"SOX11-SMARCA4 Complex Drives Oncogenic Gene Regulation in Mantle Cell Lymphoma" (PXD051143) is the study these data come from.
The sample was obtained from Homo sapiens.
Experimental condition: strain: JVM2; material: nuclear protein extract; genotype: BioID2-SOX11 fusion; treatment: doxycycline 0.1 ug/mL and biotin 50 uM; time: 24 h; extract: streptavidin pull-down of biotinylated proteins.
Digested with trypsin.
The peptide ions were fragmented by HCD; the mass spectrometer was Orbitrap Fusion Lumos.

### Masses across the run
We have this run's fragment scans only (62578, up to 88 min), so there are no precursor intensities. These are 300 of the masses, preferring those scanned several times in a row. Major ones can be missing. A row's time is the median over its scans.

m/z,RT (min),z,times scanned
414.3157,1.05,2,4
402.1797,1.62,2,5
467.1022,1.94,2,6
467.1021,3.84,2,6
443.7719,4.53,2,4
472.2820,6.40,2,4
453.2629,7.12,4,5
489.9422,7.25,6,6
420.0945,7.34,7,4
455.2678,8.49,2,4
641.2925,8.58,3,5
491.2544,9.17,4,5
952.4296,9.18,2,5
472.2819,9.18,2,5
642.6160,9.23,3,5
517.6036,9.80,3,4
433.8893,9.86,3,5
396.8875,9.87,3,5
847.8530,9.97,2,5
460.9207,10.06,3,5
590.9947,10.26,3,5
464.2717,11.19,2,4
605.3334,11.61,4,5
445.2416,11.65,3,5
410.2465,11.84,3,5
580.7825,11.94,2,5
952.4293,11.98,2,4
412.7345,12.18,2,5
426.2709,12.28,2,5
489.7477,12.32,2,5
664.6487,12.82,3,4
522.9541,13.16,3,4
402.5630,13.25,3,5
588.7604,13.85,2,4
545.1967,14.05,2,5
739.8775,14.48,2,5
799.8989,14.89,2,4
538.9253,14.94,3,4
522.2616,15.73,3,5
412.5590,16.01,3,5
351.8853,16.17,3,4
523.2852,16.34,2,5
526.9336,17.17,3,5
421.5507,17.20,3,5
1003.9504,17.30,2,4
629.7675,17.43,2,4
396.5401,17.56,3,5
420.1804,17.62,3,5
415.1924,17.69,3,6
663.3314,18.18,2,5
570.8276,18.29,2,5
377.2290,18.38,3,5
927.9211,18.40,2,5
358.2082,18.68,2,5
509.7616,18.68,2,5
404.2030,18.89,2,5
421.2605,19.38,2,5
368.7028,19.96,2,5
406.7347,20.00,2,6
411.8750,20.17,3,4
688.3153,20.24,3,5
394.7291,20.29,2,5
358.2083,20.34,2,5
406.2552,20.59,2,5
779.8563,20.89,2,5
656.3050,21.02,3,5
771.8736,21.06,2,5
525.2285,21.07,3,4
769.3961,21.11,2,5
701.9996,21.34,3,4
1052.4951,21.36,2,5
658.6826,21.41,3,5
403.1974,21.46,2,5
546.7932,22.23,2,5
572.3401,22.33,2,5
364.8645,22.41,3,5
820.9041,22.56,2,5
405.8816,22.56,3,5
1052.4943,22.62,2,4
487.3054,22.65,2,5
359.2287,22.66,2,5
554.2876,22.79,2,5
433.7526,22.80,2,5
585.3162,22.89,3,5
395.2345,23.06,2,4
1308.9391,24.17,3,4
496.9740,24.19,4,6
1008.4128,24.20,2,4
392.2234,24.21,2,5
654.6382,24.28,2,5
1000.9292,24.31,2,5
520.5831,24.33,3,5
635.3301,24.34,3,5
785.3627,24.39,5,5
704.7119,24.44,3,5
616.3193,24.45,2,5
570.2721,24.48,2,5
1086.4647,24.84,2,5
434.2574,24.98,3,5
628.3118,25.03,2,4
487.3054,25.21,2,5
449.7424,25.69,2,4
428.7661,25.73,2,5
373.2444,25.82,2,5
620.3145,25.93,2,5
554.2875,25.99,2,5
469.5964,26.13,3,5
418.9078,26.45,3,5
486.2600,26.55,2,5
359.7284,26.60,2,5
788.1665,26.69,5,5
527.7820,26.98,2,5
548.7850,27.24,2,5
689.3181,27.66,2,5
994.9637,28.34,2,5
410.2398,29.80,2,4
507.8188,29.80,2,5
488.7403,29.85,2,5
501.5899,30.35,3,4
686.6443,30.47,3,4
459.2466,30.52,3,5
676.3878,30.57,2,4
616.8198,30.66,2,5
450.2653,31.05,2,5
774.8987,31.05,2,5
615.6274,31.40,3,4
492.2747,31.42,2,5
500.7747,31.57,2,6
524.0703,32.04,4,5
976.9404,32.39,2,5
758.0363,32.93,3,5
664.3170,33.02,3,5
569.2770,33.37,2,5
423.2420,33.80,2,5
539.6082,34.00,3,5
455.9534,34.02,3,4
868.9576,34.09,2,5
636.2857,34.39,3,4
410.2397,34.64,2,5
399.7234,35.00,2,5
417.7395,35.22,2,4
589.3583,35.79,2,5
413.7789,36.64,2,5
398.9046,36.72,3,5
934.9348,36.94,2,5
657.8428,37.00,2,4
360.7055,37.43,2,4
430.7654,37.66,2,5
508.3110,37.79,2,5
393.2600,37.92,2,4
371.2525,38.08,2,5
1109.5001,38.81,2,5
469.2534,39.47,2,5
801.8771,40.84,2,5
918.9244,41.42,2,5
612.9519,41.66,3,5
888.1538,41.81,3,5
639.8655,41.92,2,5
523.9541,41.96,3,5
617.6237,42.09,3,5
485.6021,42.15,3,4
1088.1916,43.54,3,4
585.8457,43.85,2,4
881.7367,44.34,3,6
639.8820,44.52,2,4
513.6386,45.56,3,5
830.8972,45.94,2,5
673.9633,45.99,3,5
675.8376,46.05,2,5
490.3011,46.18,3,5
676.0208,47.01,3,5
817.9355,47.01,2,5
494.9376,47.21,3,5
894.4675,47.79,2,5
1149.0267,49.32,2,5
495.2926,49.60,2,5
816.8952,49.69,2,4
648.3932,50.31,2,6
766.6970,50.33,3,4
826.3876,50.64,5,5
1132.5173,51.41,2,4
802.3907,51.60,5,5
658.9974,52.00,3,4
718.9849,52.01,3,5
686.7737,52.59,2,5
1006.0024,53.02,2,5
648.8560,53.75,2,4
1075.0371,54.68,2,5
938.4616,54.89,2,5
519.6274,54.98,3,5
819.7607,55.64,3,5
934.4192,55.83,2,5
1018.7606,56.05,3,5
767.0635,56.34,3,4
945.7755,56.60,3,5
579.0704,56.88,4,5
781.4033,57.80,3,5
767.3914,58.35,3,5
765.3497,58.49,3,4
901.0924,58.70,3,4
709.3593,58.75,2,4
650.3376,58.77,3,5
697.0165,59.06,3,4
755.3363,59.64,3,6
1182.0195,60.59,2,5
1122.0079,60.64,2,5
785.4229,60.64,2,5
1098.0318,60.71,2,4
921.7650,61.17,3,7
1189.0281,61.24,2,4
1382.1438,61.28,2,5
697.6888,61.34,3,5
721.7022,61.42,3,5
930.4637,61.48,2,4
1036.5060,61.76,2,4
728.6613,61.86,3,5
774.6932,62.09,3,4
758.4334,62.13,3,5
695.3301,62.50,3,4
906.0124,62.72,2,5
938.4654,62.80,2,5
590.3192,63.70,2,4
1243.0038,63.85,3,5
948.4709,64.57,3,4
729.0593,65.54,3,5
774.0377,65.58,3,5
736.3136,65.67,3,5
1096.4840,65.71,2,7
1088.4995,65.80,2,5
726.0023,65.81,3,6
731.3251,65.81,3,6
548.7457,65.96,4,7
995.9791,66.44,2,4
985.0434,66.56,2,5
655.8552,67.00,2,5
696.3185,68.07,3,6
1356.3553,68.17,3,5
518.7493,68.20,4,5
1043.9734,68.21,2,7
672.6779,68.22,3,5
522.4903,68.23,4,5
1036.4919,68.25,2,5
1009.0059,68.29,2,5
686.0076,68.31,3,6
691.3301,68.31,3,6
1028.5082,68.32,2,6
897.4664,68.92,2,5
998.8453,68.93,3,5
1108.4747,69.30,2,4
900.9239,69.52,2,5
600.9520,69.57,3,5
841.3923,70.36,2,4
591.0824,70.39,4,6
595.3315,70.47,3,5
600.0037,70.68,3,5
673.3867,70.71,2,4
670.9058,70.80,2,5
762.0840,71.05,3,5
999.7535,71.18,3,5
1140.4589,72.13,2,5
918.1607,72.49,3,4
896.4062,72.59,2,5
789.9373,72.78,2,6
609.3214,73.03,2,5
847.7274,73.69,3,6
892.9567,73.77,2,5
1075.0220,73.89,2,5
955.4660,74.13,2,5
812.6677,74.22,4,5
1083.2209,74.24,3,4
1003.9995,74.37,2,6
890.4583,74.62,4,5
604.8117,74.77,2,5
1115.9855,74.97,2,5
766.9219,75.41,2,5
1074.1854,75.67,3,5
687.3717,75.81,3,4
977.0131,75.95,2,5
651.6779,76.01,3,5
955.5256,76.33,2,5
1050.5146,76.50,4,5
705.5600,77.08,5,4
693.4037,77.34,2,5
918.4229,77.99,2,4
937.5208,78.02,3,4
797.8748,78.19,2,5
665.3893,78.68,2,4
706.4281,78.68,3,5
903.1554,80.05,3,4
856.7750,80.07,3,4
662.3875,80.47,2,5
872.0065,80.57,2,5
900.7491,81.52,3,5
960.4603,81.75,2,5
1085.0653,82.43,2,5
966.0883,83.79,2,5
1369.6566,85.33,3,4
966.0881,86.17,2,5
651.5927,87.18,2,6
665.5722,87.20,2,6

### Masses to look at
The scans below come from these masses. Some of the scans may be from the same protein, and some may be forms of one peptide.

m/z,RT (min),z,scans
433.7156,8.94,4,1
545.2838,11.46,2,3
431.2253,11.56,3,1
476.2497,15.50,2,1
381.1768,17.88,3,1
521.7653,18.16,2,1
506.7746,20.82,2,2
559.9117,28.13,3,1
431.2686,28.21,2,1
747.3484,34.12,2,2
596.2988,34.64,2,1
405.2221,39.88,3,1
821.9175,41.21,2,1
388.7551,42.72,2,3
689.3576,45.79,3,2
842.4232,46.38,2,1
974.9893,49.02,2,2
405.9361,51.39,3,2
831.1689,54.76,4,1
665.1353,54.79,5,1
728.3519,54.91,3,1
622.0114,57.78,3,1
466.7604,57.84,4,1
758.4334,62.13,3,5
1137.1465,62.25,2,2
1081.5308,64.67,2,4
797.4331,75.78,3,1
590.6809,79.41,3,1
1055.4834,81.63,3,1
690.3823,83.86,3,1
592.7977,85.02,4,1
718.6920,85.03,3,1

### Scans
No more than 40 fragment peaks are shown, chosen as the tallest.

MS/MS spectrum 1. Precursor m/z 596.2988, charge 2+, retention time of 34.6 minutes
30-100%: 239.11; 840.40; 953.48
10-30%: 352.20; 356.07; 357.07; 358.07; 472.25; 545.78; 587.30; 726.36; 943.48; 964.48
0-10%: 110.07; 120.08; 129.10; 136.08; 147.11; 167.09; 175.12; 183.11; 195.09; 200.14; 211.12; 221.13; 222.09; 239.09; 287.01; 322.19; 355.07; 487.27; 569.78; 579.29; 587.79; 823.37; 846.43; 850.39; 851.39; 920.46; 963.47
Hits:
1. THLNFQEFR 99%
From: Integrator complex subunit 1 (INTS1, Q8N201)
Peak labels:
110.07  H immonium
120.08  F immonium
175.12  y1
211.12  a2
239.11  b2
322.19  y2
352.20  b3
545.78  y8++
579.29  y4
587.79  prec-NH3++
726.36  y5
823.37  y6-NH3
840.40  y6
953.48  y7

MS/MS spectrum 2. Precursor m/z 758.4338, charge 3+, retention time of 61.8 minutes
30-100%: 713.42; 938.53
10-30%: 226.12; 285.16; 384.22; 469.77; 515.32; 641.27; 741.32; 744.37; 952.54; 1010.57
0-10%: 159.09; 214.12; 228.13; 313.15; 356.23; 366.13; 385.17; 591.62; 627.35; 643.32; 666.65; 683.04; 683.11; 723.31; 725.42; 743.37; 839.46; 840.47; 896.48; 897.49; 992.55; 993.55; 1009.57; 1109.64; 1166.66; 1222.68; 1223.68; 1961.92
Hits:
1. VANVPNTSLLVNIPQPTPASLK 90%
From: Transcriptional repressor p66-alpha (GATAD2A, Q86YP4)
Peak labels:
214.12  int(NV)
226.12  int(PQ)
228.13  int(NI)
285.16  b3
313.15  int(PNT)
356.23  a4
384.22  b4
469.77  y9++
515.32  y5
713.42  y7
896.48  b9
897.49  b9 isotope
938.53  y9
1009.57  b10
1222.68  b12

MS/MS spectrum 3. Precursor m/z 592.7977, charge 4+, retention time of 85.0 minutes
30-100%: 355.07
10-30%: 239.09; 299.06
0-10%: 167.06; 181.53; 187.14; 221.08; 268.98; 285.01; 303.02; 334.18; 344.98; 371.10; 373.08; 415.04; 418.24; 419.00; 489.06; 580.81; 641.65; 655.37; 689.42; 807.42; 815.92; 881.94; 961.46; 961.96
Hits:
1. YGIIC[+57.0215]MEDLIHEIYTVGK[+58.0055]R 40%
From: Large ribosomal subunit protein uL30 (RPL7, P18124), if the peptide is right
Peak labels:
334.18  b3
418.24  y3
580.81  y9++
807.42  y13-NH3++
815.92  y13++
961.46  y15++
961.96  y15++ isotope

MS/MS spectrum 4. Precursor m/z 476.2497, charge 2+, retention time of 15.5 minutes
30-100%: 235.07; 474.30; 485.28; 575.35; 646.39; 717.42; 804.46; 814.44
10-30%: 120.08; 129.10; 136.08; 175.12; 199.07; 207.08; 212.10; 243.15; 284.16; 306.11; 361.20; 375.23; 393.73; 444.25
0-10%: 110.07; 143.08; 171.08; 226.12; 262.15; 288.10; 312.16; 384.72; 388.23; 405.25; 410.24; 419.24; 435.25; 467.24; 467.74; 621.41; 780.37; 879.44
Hits:
1. M[+15.9949]SAATVLSR 99%
From: Transcriptional repressor p66-alpha (GATAD2A, Q86YP4)
Peak labels:
143.08  int(AA)
171.08  b2-CH4SO
175.12  y1
207.08  a2
235.07  b2
262.15  y2
288.10  b3-H2O
306.11  b3
375.23  y3
393.73  y8-H2O++
444.25  prec-CH4SO++
467.24  prec-H2O++
467.74  prec-NH3++
474.30  y4
575.35  y5
646.39  y6
717.42  y7
804.46  y8

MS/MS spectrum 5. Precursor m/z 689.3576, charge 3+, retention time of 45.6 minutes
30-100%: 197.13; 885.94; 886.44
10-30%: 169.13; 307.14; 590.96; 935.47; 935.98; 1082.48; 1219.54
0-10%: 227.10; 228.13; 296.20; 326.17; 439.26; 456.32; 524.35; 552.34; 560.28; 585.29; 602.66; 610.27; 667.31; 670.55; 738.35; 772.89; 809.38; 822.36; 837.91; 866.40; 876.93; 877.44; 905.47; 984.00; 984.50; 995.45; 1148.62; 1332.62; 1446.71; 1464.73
Hits:
1. VPVPEVLLHSEGAASSSVC[+57.0215]K 99%
From: Integrator complex subunit 1 (INTS1, Q8N201)
Peak labels:
169.13  a2
197.13  b2
227.10  int(PE)
296.20  b3
307.14  y2
326.17  int(VPE)
439.26  int(PEVL)
552.34  int(PEVLL)
590.96  y17+++
610.27  y12++
667.31  y6
738.35  y7
772.89  y15++
809.38  y8
866.40  y9
876.93  y17-H2O++
877.44  y17-H2O++ isotope
885.94  y17++
886.44  y17++ isotope
935.47  y18++
935.98  y18++ isotope
984.00  y19++
984.50  y19++ isotope
995.45  y10
1082.48  y11
1219.54  y12
1332.62  y13

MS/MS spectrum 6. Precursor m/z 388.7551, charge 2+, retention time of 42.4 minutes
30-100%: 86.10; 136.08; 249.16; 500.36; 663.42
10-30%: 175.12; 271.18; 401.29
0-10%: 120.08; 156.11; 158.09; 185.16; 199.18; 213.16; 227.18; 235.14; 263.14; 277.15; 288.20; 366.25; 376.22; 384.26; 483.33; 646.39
Hits: no reliable match

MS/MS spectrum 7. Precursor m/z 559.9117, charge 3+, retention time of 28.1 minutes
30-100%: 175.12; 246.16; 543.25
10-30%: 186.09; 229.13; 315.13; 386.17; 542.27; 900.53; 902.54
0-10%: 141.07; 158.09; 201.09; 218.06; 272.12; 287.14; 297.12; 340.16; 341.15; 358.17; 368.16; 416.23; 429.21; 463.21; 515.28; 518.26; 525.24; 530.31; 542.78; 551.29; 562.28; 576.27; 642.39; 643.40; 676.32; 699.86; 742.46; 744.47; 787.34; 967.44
Hits:
1. NAC[+57.0215]DHLSGFNVC[+71.0371]NR 40%
From: Splicing factor 3B subunit 6 (SF3B6, Q9Y3B4), if the peptide is right
Peak labels:
158.09  a2
175.12  y1
186.09  b2
463.21  y3
562.28  y4
676.32  y5
967.44  y8

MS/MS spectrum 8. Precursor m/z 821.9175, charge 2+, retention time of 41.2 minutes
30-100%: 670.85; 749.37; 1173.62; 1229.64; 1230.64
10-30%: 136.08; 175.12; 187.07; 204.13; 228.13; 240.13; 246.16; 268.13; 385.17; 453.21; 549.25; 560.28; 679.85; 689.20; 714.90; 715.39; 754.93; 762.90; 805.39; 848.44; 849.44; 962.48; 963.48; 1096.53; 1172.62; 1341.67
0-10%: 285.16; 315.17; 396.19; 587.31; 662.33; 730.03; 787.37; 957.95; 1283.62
Hits:
1. EGVQGPLNVSLSEEGK 99%
From: Nucleoprotein TPR (TPR, P12270)
Peak labels:
187.07  b2
204.13  y2
268.13  b3-H2O
285.16  int(GVQ)
315.17  y3-H2O
396.19  b4-H2O
453.21  b5-H2O
549.25  y5
662.33  y6
749.37  y7
848.44  y8
962.48  y9
963.48  y9 isotope
1172.62  y11
1229.64  y12

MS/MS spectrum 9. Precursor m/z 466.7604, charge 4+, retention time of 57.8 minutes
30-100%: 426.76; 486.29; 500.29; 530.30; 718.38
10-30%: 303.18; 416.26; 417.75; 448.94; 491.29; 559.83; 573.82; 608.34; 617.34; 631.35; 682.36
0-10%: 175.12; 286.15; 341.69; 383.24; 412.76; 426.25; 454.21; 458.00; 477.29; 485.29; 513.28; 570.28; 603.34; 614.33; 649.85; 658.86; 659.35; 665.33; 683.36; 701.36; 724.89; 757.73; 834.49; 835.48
Hits:
1. RRPEILSFFSTNLQR 99%
From: Integrator complex subunit 1 (INTS1, Q8N201)
Peak labels:
175.12  y1
286.15  y2-NH3
303.18  y2
383.24  b6++
416.26  y3
417.75  b7-H2O++
426.76  b7++
491.29  b8-H2O++
500.29  b8++
513.28  y4-NH3
530.30  y4
573.82  b9++
608.34  b10-H2O++
614.33  y5-NH3
617.34  b10++
631.35  y5
658.86  b11-H2O++
659.35  b11-NH3++
701.36  y6-NH3
718.38  y6
724.89  b12++
834.49  b7-H2O
835.48  b7-NH3

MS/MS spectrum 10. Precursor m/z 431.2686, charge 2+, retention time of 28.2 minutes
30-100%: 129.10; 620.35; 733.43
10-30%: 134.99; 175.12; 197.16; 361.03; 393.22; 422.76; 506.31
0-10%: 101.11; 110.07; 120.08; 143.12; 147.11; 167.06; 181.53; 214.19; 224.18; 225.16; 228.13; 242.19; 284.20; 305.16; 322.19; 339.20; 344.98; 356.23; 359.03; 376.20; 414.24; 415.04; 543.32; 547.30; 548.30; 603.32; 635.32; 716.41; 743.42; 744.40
Hits:
1. KLNLAFR 99%
From: YTH domain-containing protein 1 (YTHDC1, Q96MU7)
Peak labels:
101.11  a1
120.08  F immonium
175.12  y1
214.19  a2
224.18  b2-H2O
225.16  b2-NH3
228.13  int(LN)
242.19  b2
305.16  y2-NH3
322.19  y2
339.20  b3-NH3
356.23  b3
376.20  y3-NH3
393.22  y3
422.76  prec-NH3++
506.31  y4
603.32  y5-NH3
620.35  y5
716.41  y6-NH3
733.43  y6

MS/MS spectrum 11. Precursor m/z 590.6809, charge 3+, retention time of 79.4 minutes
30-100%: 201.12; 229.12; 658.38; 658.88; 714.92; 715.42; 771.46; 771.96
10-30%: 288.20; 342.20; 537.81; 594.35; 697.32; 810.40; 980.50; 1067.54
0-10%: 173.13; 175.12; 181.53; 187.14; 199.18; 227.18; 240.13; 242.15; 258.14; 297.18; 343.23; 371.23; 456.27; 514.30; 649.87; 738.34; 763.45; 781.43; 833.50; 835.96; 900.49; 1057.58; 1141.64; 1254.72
Hits:
1. DLLLQLYLQRPELR 99%
From: Integrator complex subunit 1 (INTS1, Q8N201)
Peak labels:
175.12  y1
199.18  int(LL-CO)
201.12  a2
227.18  int(LL)
229.12  b2
242.15  int(LQ)
288.20  y2
342.20  b3
456.27  y7++
514.30  y4
537.81  y8++
594.35  y9++
649.87  y10-NH3++
658.38  y10++
658.88  y10++ isotope
714.92  y11++
715.42  y11++ isotope
771.46  y12++
771.96  y12++ isotope
781.43  y6-NH3
1057.58  y8-NH3

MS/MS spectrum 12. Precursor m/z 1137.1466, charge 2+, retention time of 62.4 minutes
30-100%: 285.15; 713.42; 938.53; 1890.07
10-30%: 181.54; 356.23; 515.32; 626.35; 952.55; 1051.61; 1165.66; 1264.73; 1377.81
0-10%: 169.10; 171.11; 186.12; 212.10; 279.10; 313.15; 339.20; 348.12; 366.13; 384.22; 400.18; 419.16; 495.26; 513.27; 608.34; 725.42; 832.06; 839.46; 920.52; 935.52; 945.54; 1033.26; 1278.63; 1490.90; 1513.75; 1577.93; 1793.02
Same neutral mass as scan 2, at another charge. Shared peaks include that scan's b3, b4, y5, y7 and y9.
Hits:
1. VANVPNTSLLVNIPQPTPASLK 99%
From: Transcriptional repressor p66-alpha (GATAD2A, Q86YP4)
Peak labels:
169.10  int(PA)
171.11  b2
212.10  int(PN)
285.15  b3
313.15  int(PNT)
339.20  int(IPQ)
356.23  a4
384.22  b4
400.18  int(PNTS)
513.27  int(PNTSL)
515.32  y5
626.35  int(PNTSLL)
713.42  y7
920.52  y9-H2O
938.53  y9
945.54  y18++
1051.61  y10
1165.66  y11
1264.73  y12
1377.81  y13
1490.90  y14
1577.93  y15
1793.02  y17
1890.07  y18

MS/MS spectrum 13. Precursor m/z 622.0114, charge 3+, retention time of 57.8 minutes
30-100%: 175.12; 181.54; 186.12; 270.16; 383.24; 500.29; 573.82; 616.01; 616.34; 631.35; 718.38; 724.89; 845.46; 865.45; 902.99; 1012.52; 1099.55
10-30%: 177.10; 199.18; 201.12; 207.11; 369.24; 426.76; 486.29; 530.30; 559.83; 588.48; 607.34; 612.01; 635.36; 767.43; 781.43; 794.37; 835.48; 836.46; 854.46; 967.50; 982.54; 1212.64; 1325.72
The same neutral mass as scan 9, in a different charge state and at about the same time. Shared peaks include scan 9's b7++, b8++, b9++, b12++, y1, y4, y5 and y6.
Hits:
1. RRPEILSFFSTNLQR 99%
From: Integrator complex subunit 1 (INTS1, Q8N201)
Peak labels:
175.12  y1
201.12  int(LS)
270.16  b4++
383.24  b6++
426.76  b7++
500.29  b8++
530.30  y4
573.82  b9++
616.01  prec-H2O+++
616.34  prec-NH3+++
631.35  y5
635.36  b5-NH3
718.38  y6
724.89  b12++
781.43  b13++
835.48  b7-NH3
845.46  b14++
854.46  y14++
865.45  y7
982.54  b8-NH3
1012.52  y8
1099.55  y9
1212.64  y10
1325.72  y11

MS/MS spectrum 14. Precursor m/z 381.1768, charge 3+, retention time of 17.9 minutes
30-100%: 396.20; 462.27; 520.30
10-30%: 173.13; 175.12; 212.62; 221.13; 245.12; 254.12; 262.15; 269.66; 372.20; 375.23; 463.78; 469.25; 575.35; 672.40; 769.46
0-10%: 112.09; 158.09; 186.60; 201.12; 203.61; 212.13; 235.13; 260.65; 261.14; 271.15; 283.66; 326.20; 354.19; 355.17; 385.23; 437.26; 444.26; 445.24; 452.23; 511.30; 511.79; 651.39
Hits: unknown
Some peaks fit a peptide that may have been co-isolated: TNRPPLSLSR [z=3] - y1 175.12, y2 262.15, b3 372.20, y3 375.23, y4 462.27, b4 469.25, y5 575.35, y6 672.40, y7 769.46

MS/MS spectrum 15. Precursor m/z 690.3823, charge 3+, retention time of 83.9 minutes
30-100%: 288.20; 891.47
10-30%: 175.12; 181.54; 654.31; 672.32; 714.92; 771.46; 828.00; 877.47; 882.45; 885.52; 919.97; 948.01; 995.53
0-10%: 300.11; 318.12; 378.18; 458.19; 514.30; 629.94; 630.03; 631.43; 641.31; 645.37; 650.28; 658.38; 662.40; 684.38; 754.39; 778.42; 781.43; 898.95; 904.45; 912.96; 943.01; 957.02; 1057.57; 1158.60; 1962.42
Relative to scan 11, this peptide measures about 299.10 Da heavier. The peaks in common include scan 11's y1, y2, y4, y10++, y11++ and y12++. Shifted by that mass: that scan's b3 to 641.31 (b5 here).
Hits:
1. C[+39.9949]RDLLLQLYLQRPELR 75%
From: Integrator complex subunit 1 (INTS1, Q8N201), if the peptide is right
Peak labels:
175.12  y1
288.20  y2
300.11  b2
514.30  y4
641.31  b5
658.38  y10++
684.38  prec-H2O+++
714.92  y11++
754.39  b6
771.46  y12++
778.42  b12++
781.43  y6-NH3
828.00  y13++
882.45  b7
885.52  y14++
891.47  b14++
948.01  b15++
995.53  b8
1057.57  y8-NH3
1158.60  b9

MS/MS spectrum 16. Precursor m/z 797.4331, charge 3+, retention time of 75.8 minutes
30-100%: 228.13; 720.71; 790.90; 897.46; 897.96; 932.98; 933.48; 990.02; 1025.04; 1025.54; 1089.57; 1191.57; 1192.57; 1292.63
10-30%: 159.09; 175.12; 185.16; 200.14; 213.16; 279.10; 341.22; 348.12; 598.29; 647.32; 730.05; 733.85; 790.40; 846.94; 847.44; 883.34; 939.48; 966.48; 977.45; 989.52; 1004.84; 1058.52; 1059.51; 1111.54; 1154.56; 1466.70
Hits:
1. VLQALATLLSSPHGGALVMSMHR at M+1 99%
From: Integrator complex subunit 1 (INTS1, Q8N201)
Peak labels:
175.12  y1
185.16  a2
213.16  b2
341.22  b3
598.29  y11++
733.85  y14++
790.40  y15++
790.90  y15++ isotope
846.94  y16++
847.44  y16++ isotope
897.46  y17++
897.96  y17++ isotope
932.98  y18++
933.48  y18++ isotope
989.52  y19++
990.02  y19++ isotope
1025.04  y20++
1025.54  y20++ isotope
1058.52  y10
1292.63  y12
1466.70  y14

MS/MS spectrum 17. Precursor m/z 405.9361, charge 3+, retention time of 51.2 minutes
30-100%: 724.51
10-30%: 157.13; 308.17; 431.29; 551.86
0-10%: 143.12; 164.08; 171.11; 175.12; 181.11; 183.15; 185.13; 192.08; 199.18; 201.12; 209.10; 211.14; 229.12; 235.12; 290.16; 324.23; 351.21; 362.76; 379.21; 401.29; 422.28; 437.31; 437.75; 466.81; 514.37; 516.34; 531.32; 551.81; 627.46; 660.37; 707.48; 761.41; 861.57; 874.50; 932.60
Hits:
1. LAVAHPLLLLR 99%
From: Integrator complex subunit 1 (INTS1, Q8N201)
Peak labels:
143.12  int(AV-CO)
157.13  a2
171.11  int(AV)
175.12  y1
181.11  int(AH-CO)
183.15  int(PL-CO)
185.13  b2
209.10  int(AH)
211.14  int(PL)
235.12  int(HP)
308.17  int(VAH)
324.23  int(PLL)
362.76  y6++
379.21  int(AVAH)
401.29  y3
431.29  y7++
437.31  int(PLLL)
466.81  y8++
514.37  y4
516.34  y9++
551.86  y10++
627.46  y5
707.48  y6-NH3
724.51  y6
861.57  y7
932.60  y8
Further peaks fit a co-eluting peptide: IDILTELRDK [z=3] - b2 229.12, y4 531.32, y5 660.37, y6 761.41, y7 874.50

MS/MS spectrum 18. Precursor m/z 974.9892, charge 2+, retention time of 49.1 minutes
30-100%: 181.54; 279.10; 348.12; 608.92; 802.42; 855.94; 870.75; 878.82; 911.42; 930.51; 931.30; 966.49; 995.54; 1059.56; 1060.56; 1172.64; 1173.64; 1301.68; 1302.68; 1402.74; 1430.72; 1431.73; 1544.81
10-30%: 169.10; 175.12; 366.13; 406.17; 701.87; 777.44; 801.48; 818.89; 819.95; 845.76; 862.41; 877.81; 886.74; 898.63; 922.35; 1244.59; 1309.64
Hits:
1. SGFNLEELEKNNAQSIR 99%
From: Guanine nucleotide-binding protein-like 3 (GNL3, Q9BVP2)
Peak labels:
175.12  y1
406.17  b4
802.42  y7
930.51  y8
1059.56  y9
1060.56  y9 isotope
1172.64  y10
1173.64  y10 isotope
1244.59  b11-NH3
1301.68  y11
1302.68  y11 isotope
1430.72  y12

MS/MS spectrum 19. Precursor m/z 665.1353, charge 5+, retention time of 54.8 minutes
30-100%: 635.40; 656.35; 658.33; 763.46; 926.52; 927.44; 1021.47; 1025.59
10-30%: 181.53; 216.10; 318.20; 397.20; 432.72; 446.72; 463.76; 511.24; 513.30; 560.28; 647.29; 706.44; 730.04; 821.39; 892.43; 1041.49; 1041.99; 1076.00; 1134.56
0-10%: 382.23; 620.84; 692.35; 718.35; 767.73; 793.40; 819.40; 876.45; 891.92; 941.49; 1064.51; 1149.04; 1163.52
Hits:
1. FERPQYAEILADHPDAPMSQVYGAPHLLR 99%
From: Mortality factor 4-like protein 1 (MORF4L1, Q9UBU8)
Peak labels:
216.10  int(SQ)
318.20  y5++
382.23  y7++
446.72  b7++
463.76  y8++
511.24  b8++
513.30  y9++
620.84  y11++
635.40  y5
658.33  b5
692.35  y19+++
706.44  y6
730.04  y20+++
763.46  y7
767.73  y21+++
793.40  a6
819.40  y15-NH3++
821.39  b6
876.45  y16++
891.92  b15++
892.43  b7
926.52  y8
927.44  b16++
1021.47  b8
1025.59  y9
1041.49  b18++
1041.99  b18++ isotope
1076.00  b19-H2O++
1134.56  b9
1149.04  b20++

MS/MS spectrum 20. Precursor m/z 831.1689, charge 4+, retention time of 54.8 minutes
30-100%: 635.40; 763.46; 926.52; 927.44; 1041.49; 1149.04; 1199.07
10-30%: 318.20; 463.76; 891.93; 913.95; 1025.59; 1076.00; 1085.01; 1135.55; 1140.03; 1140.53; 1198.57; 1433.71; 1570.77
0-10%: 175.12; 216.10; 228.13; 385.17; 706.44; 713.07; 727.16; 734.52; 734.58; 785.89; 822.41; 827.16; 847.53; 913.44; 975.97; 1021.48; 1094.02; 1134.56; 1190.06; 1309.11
The same neutral mass as scan 19, at another charge and at about the same time. Recurring here: that scan's b20++, y5, y5++, y6, y7, y8, y8++ and y9.
Hits:
1. FERPQYAEILADHPDAPMSQVYGAPHLLR 99%
From: Mortality factor 4-like protein 1 (MORF4L1, Q9UBU8)
Peak labels:
175.12  y1
216.10  int(SQ)
228.13  int(QV)
318.20  y5++
463.76  y8++
635.40  y5
706.44  y6
763.46  y7
785.89  b13++
891.93  b15++
926.52  y8
927.44  b16++
975.97  b17++
1021.48  b8
1025.59  y9
1041.49  b18++
1076.00  b19-H2O++
1085.01  b19++
1134.56  b9
1140.03  b20-H2O++
1140.53  b20-NH3++
1149.04  b20++
1190.06  b21-NH3++
1198.57  b21++
1199.07  b21++ isotope
1433.71  b12
1570.77  b13

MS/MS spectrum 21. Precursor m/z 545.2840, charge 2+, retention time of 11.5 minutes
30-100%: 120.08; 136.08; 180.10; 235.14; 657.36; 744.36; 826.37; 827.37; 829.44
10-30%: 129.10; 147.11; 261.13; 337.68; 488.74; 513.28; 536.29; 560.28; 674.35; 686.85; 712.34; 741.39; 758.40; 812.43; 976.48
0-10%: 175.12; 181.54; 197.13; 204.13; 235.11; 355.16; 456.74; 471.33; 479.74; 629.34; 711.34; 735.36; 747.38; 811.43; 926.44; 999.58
Hits:
1. IM[+15.9949]ATPEQVGK 99%
From: X-ray repair cross-complementing protein 6 (XRCC6, P12956)
Peak labels:
129.10  y1-H2O
147.11  y1
197.13  b2-CH4SO
204.13  y2
261.13  b2
355.16  int(PEQ)
456.74  y9-CH4SO++
479.74  y9-H2O++
488.74  y9++
513.28  prec-CH4SO++
657.36  y6
758.40  y7
811.43  y8-H2O
829.44  y8
976.48  y9

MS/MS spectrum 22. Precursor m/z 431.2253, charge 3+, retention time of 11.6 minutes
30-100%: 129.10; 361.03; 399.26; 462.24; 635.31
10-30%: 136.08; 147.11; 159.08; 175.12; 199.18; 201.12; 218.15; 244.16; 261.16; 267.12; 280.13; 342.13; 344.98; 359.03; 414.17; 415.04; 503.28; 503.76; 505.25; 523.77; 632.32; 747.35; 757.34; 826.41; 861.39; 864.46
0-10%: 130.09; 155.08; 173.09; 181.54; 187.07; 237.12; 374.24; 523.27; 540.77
Hits:
1. VEQATKPSFER 90%
From: RNA binding motif protein, X-linked-like-1 (RBMXL1, Q96E39)
Peak labels:
175.12  y1
201.12  a2
523.27  y9-H2O++
523.77  y9-NH3++
635.31  y5
864.46  y7
Further peaks fit a co-eluting peptide: NDEELNK [z=2] - y1 147.11, y2 261.16, y3 374.24, y4 503.28, y5 632.32, y6 747.35

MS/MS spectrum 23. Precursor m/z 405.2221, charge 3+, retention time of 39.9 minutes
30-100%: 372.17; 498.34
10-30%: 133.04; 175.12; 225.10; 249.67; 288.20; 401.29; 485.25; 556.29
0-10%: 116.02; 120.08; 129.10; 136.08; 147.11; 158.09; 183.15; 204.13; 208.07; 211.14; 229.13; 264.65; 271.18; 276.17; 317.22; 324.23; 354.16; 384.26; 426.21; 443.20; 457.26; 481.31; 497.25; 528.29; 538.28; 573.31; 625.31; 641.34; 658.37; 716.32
Hits:
1. SHFLAC[+57.0215]PLLR 99%
From: Integrator complex subunit 1 (INTS1, Q8N201)
Peak labels:
120.08  F immonium
133.04  C(cam) immonium
158.09  y1-NH3
175.12  y1
183.15  int(PL-CO)
211.14  int(PL)
225.10  b2
249.67  y4++
271.18  y2-NH3
288.20  y2
324.23  int(PLL)
354.16  b3-H2O
372.17  b3
384.26  y3-NH3
401.29  y3
457.26  a4
481.31  y4-NH3
485.25  b4
498.34  y4
528.29  a5
538.28  b5-H2O
556.29  b5
641.34  y5-NH3
658.37  y5
716.32  b6

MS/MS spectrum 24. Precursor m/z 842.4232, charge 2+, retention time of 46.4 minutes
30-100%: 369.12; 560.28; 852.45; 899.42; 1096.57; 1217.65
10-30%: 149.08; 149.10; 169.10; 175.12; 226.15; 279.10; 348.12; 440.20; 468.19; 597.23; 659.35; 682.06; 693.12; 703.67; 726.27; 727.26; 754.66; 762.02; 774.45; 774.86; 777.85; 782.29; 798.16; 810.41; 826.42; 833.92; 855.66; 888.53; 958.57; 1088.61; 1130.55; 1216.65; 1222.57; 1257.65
Hits:
1. C[+57.0215]PQ[-17.0265]VEEAIVQSGQKK 40%
From: Guanine nucleotide-binding protein-like 3 (GNL3, Q9BVP2), if the peptide is right
Peak labels:
369.12  b3
440.20  a4
468.19  b4
597.23  b5
726.27  b6
774.45  y7
958.57  y9
1216.65  y11

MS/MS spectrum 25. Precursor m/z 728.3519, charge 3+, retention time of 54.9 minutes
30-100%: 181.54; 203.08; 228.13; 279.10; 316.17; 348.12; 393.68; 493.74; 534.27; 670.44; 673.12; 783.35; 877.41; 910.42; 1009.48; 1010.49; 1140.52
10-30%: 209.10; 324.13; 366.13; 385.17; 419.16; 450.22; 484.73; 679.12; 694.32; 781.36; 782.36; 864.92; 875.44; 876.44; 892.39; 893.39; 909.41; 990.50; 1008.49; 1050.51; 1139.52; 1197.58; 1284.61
Hits:
1. HADPLHDLSFDNSDLVM[+15.9949]LK 90%
From: Integrator complex subunit 1 (INTS1, Q8N201)
Peak labels:
209.10  b2
324.13  b3
393.68  b7++
450.22  b8++
484.73  b9-H2O++
493.74  b9++
534.27  b5
1050.51  y9
1197.58  y10
1284.61  y11
Further peaks fit a co-eluting peptide: MAIMVQSPMFDGK [z=2] - b2 203.08, b3 316.17, y6 694.32, y7 781.36, y8 909.41, y9 1008.49, y10 1139.52

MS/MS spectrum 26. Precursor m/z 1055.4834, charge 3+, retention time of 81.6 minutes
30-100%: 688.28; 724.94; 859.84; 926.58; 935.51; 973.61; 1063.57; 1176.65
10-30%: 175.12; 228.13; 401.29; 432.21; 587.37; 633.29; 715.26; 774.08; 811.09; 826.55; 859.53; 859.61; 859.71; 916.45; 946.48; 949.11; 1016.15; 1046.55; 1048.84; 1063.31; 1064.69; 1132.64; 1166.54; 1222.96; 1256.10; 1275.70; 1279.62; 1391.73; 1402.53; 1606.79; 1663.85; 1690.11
Hits:
1. DGEEKEPPM[+15.9949]EEDVGDTDVLQGYQWLLR 90%
From: Integrator complex subunit 1 (INTS1, Q8N201)
Peak labels:
175.12  y1
401.29  y3
587.37  y4
688.28  b6
715.26  int(PPM[+15.9949]EED)
935.51  y7
1046.55  y8-NH3
1063.57  y8
1176.65  y9
1402.53  b12
1663.85  y14

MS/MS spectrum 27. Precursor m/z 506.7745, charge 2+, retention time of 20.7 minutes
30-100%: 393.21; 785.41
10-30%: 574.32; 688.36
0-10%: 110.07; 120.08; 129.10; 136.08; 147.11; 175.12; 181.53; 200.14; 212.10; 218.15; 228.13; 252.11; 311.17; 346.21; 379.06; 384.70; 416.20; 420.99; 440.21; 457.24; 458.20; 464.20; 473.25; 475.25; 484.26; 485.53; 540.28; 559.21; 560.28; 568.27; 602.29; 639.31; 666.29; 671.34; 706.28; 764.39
Hits:
1. GGIPNVEGAAK 99%
From: Guanine nucleotide-binding protein-like 3 (GNL3, Q9BVP2)
Peak labels:
129.10  y1-H2O
147.11  y1
200.14  a3
212.10  int(PN)
218.15  y2
228.13  b3
311.17  int(PNV)
346.21  y4
384.70  y8-NH3++
393.21  y8++
440.21  int(PNVE)
457.24  y5-H2O
475.25  y5
568.27  int(PNVEGA)
574.32  y6
671.34  y7-NH3
688.36  y7
785.41  y8

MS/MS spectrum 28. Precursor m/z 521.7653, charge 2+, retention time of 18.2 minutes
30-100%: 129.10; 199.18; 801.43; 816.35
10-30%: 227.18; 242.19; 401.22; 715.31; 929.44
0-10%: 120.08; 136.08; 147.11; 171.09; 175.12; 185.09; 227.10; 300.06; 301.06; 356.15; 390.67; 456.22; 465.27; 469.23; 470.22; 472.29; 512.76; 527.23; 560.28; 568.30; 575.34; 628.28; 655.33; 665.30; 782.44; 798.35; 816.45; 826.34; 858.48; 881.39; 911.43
Hits:
1. LLTSTC[+57.0215]GYK 99%
From: Integrator complex subunit 1 (INTS1, Q8N201)
Peak labels:
129.10  y1-H2O
136.08  Y immonium
147.11  y1
199.18  a2
227.18  b2
456.22  y8-H2O++
512.76  prec-H2O++
527.23  y4
628.28  y5
715.31  y6
798.35  y7-H2O
816.35  y7
911.43  y8-H2O
929.44  y8

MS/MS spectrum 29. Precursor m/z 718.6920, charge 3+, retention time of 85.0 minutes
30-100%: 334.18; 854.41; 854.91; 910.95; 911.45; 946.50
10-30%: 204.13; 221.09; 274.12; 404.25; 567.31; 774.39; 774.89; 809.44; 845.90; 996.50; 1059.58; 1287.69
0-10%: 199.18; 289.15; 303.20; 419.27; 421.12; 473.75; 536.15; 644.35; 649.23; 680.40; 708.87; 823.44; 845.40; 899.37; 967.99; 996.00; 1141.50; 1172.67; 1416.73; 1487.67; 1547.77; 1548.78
Hits:
1. YGIIC[+57.0215]MEDLIHEIYTVGK 99%
From: Large ribosomal subunit protein uL30 (RPL7, P18124)
Peak labels:
204.13  y2
221.09  b2
274.12  int(IC[+57.0215])
303.20  y3
334.18  b3
404.25  y4
421.12  int(C[+57.0215]ME)
473.75  y8++
536.15  int(C[+57.0215]MED)
567.31  y5
644.35  y11++
680.40  y6
708.87  y12++
774.39  y13++
774.89  y13++ isotope
809.44  y7
845.40  y14-H2O++
845.90  y14-NH3++
854.41  y14++
854.91  y14++ isotope
910.95  y15++
946.50  y8
996.00  y17++
1059.58  y9
1172.67  y10
1287.69  y11
1416.73  y12
1547.77  y13
1548.78  y13 isotope

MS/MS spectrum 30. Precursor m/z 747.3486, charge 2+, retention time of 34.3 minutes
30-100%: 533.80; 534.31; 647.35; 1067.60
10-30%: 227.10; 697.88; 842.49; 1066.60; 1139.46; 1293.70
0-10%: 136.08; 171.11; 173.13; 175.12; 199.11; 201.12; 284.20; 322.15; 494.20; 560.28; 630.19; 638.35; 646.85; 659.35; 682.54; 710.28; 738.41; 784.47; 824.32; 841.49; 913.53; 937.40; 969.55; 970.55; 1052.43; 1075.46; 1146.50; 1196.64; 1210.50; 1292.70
Hits:
1. GLLASDLNTDGDM[+15.9949]R 90%
From: Transcriptional repressor p66-alpha (GATAD2A, Q86YP4)
Peak labels:
171.11  b2
175.12  y1
284.20  b3
322.15  y2
494.20  y4
710.28  y6
824.32  y7
937.40  y8
1052.43  y9
1075.46  y10-CH4SO
1139.46  y10
1146.50  y11-CH4SO
1210.50  y11
Further peaks fit a co-eluting peptide: VTPEPGAGPTQGLLR [z=2] - b2 201.12, y7 784.47, y8 841.49, y10 969.55, y11 1066.60, y13 1292.70

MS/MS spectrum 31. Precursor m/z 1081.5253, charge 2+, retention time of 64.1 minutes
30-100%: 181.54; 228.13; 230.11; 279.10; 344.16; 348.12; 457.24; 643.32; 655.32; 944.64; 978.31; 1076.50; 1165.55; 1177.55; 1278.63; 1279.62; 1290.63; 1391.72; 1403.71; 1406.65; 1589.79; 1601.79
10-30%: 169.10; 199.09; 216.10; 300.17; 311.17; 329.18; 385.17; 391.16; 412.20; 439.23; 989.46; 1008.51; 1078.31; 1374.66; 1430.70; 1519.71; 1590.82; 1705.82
Hits: unassigned

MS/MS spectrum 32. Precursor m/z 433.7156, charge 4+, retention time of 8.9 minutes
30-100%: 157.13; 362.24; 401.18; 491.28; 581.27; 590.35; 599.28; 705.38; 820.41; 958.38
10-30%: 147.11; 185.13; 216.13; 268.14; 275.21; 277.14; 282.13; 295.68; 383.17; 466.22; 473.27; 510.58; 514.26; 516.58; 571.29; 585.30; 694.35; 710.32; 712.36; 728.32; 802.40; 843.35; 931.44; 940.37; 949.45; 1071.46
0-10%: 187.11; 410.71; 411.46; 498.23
Hits:
1. ALERDPTEDDVESKK 99%
From: Transcriptional repressor p66-alpha (GATAD2A, Q86YP4)
Peak labels:
147.11  y1
157.13  a2
185.13  b2
216.13  int(SK)
275.21  y2
295.68  y5++
362.24  y3
383.17  int(ERD-H2O)
401.18  int(ERD)
410.71  y7++
466.22  y8-H2O++
473.27  y4-H2O
491.28  y4
498.23  int(ERDP)
514.26  int(LERD)
516.58  y13+++
585.30  b5
590.35  y5
705.38  y6
802.40  y7-H2O
820.41  y7
931.44  y8-H2O
949.45  y8

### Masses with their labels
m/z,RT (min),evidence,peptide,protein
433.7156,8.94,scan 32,ALERDPTEDDVESKK,GATAD2A
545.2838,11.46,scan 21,IM[+15.9949]ATPEQVGK,XRCC6
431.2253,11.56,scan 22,VEQATKPSFER,RBMXL1
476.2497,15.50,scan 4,M[+15.9949]SAATVLSR,GATAD2A
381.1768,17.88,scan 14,unlabelled,-
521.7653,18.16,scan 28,LLTSTC[+57.0215]GYK,INTS1
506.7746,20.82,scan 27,GGIPNVEGAAK,GNL3
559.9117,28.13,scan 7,NAC[+57.0215]DHLSGFNVC[+71.0371]NR (only a guess),"SF3B6, if the peptide is right"
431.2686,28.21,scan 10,KLNLAFR,YTHDC1
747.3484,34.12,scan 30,GLLASDLNTDGDM[+15.9949]R,GATAD2A
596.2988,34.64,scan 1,THLNFQEFR,INTS1
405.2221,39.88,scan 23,SHFLAC[+57.0215]PLLR,INTS1
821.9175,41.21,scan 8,EGVQGPLNVSLSEEGK,TPR
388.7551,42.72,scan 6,unlabelled,-
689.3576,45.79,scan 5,VPVPEVLLHSEGAASSSVC[+57.0215]K,INTS1
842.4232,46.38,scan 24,C[+57.0215]PQ[-17.0265]VEEAIVQSGQKK (only a guess),"GNL3, if the peptide is right"
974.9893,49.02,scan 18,SGFNLEELEKNNAQSIR,GNL3
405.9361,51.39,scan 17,LAVAHPLLLLR,INTS1
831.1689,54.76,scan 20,FERPQYAEILADHPDAPMSQVYGAPHLLR,MORF4L1
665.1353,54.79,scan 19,FERPQYAEILADHPDAPMSQVYGAPHLLR,MORF4L1
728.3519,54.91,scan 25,HADPLHDLSFDNSDLVM[+15.9949]LK,INTS1
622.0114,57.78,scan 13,RRPEILSFFSTNLQR,INTS1
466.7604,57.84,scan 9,RRPEILSFFSTNLQR,INTS1
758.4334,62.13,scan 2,VANVPNTSLLVNIPQPTPASLK,GATAD2A
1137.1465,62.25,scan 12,VANVPNTSLLVNIPQPTPASLK,GATAD2A
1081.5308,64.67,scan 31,unlabelled,-
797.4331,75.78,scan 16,VLQALATLLSSPHGGALVMSMHR at M+1,INTS1
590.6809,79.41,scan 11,DLLLQLYLQRPELR,INTS1
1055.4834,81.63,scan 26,DGEEKEPPM[+15.9949]EEDVGDTDVLQGYQWLLR,INTS1
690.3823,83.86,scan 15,C[+39.9949]RDLLLQLYLQRPELR (uncertain),"INTS1, if the peptide is right"
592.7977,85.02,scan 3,YGIIC[+57.0215]MEDLIHEIYTVGK[+58.0055]R (only a guess),"RPL7, if the peptide is right"
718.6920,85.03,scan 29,YGIIC[+57.0215]MEDLIHEIYTVGK,RPL7

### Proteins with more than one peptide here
- Scans 1, 5, 9, 11, 13, 16, 17, 23, 25, 26 and 28: 10 peptides of Integrator complex subunit 1 (INTS1, Q8N201). These scans cover residues 353-361, 1005-1031, 1405-1437, 1801-1834, 1869-1879, 1892-1900, 1981-1999 and 2076-2090 of its 2190 residues. Scan 15 may belong here too.
- Scans 2, 4, 12, 30 and 32: 4 peptides of Transcriptional repressor p66-alpha (GATAD2A, Q86YP4). These scans cover residues 14-28, 34-47, 294-315 and 404-412 of its 633 residues.
- Scans 18 and 27: 2 peptides of Guanine nucleotide-binding protein-like 3 (GNL3, Q9BVP2). These scans cover residues 378-388 and 425-441 of its 549 residues. Scan 24 may belong here too.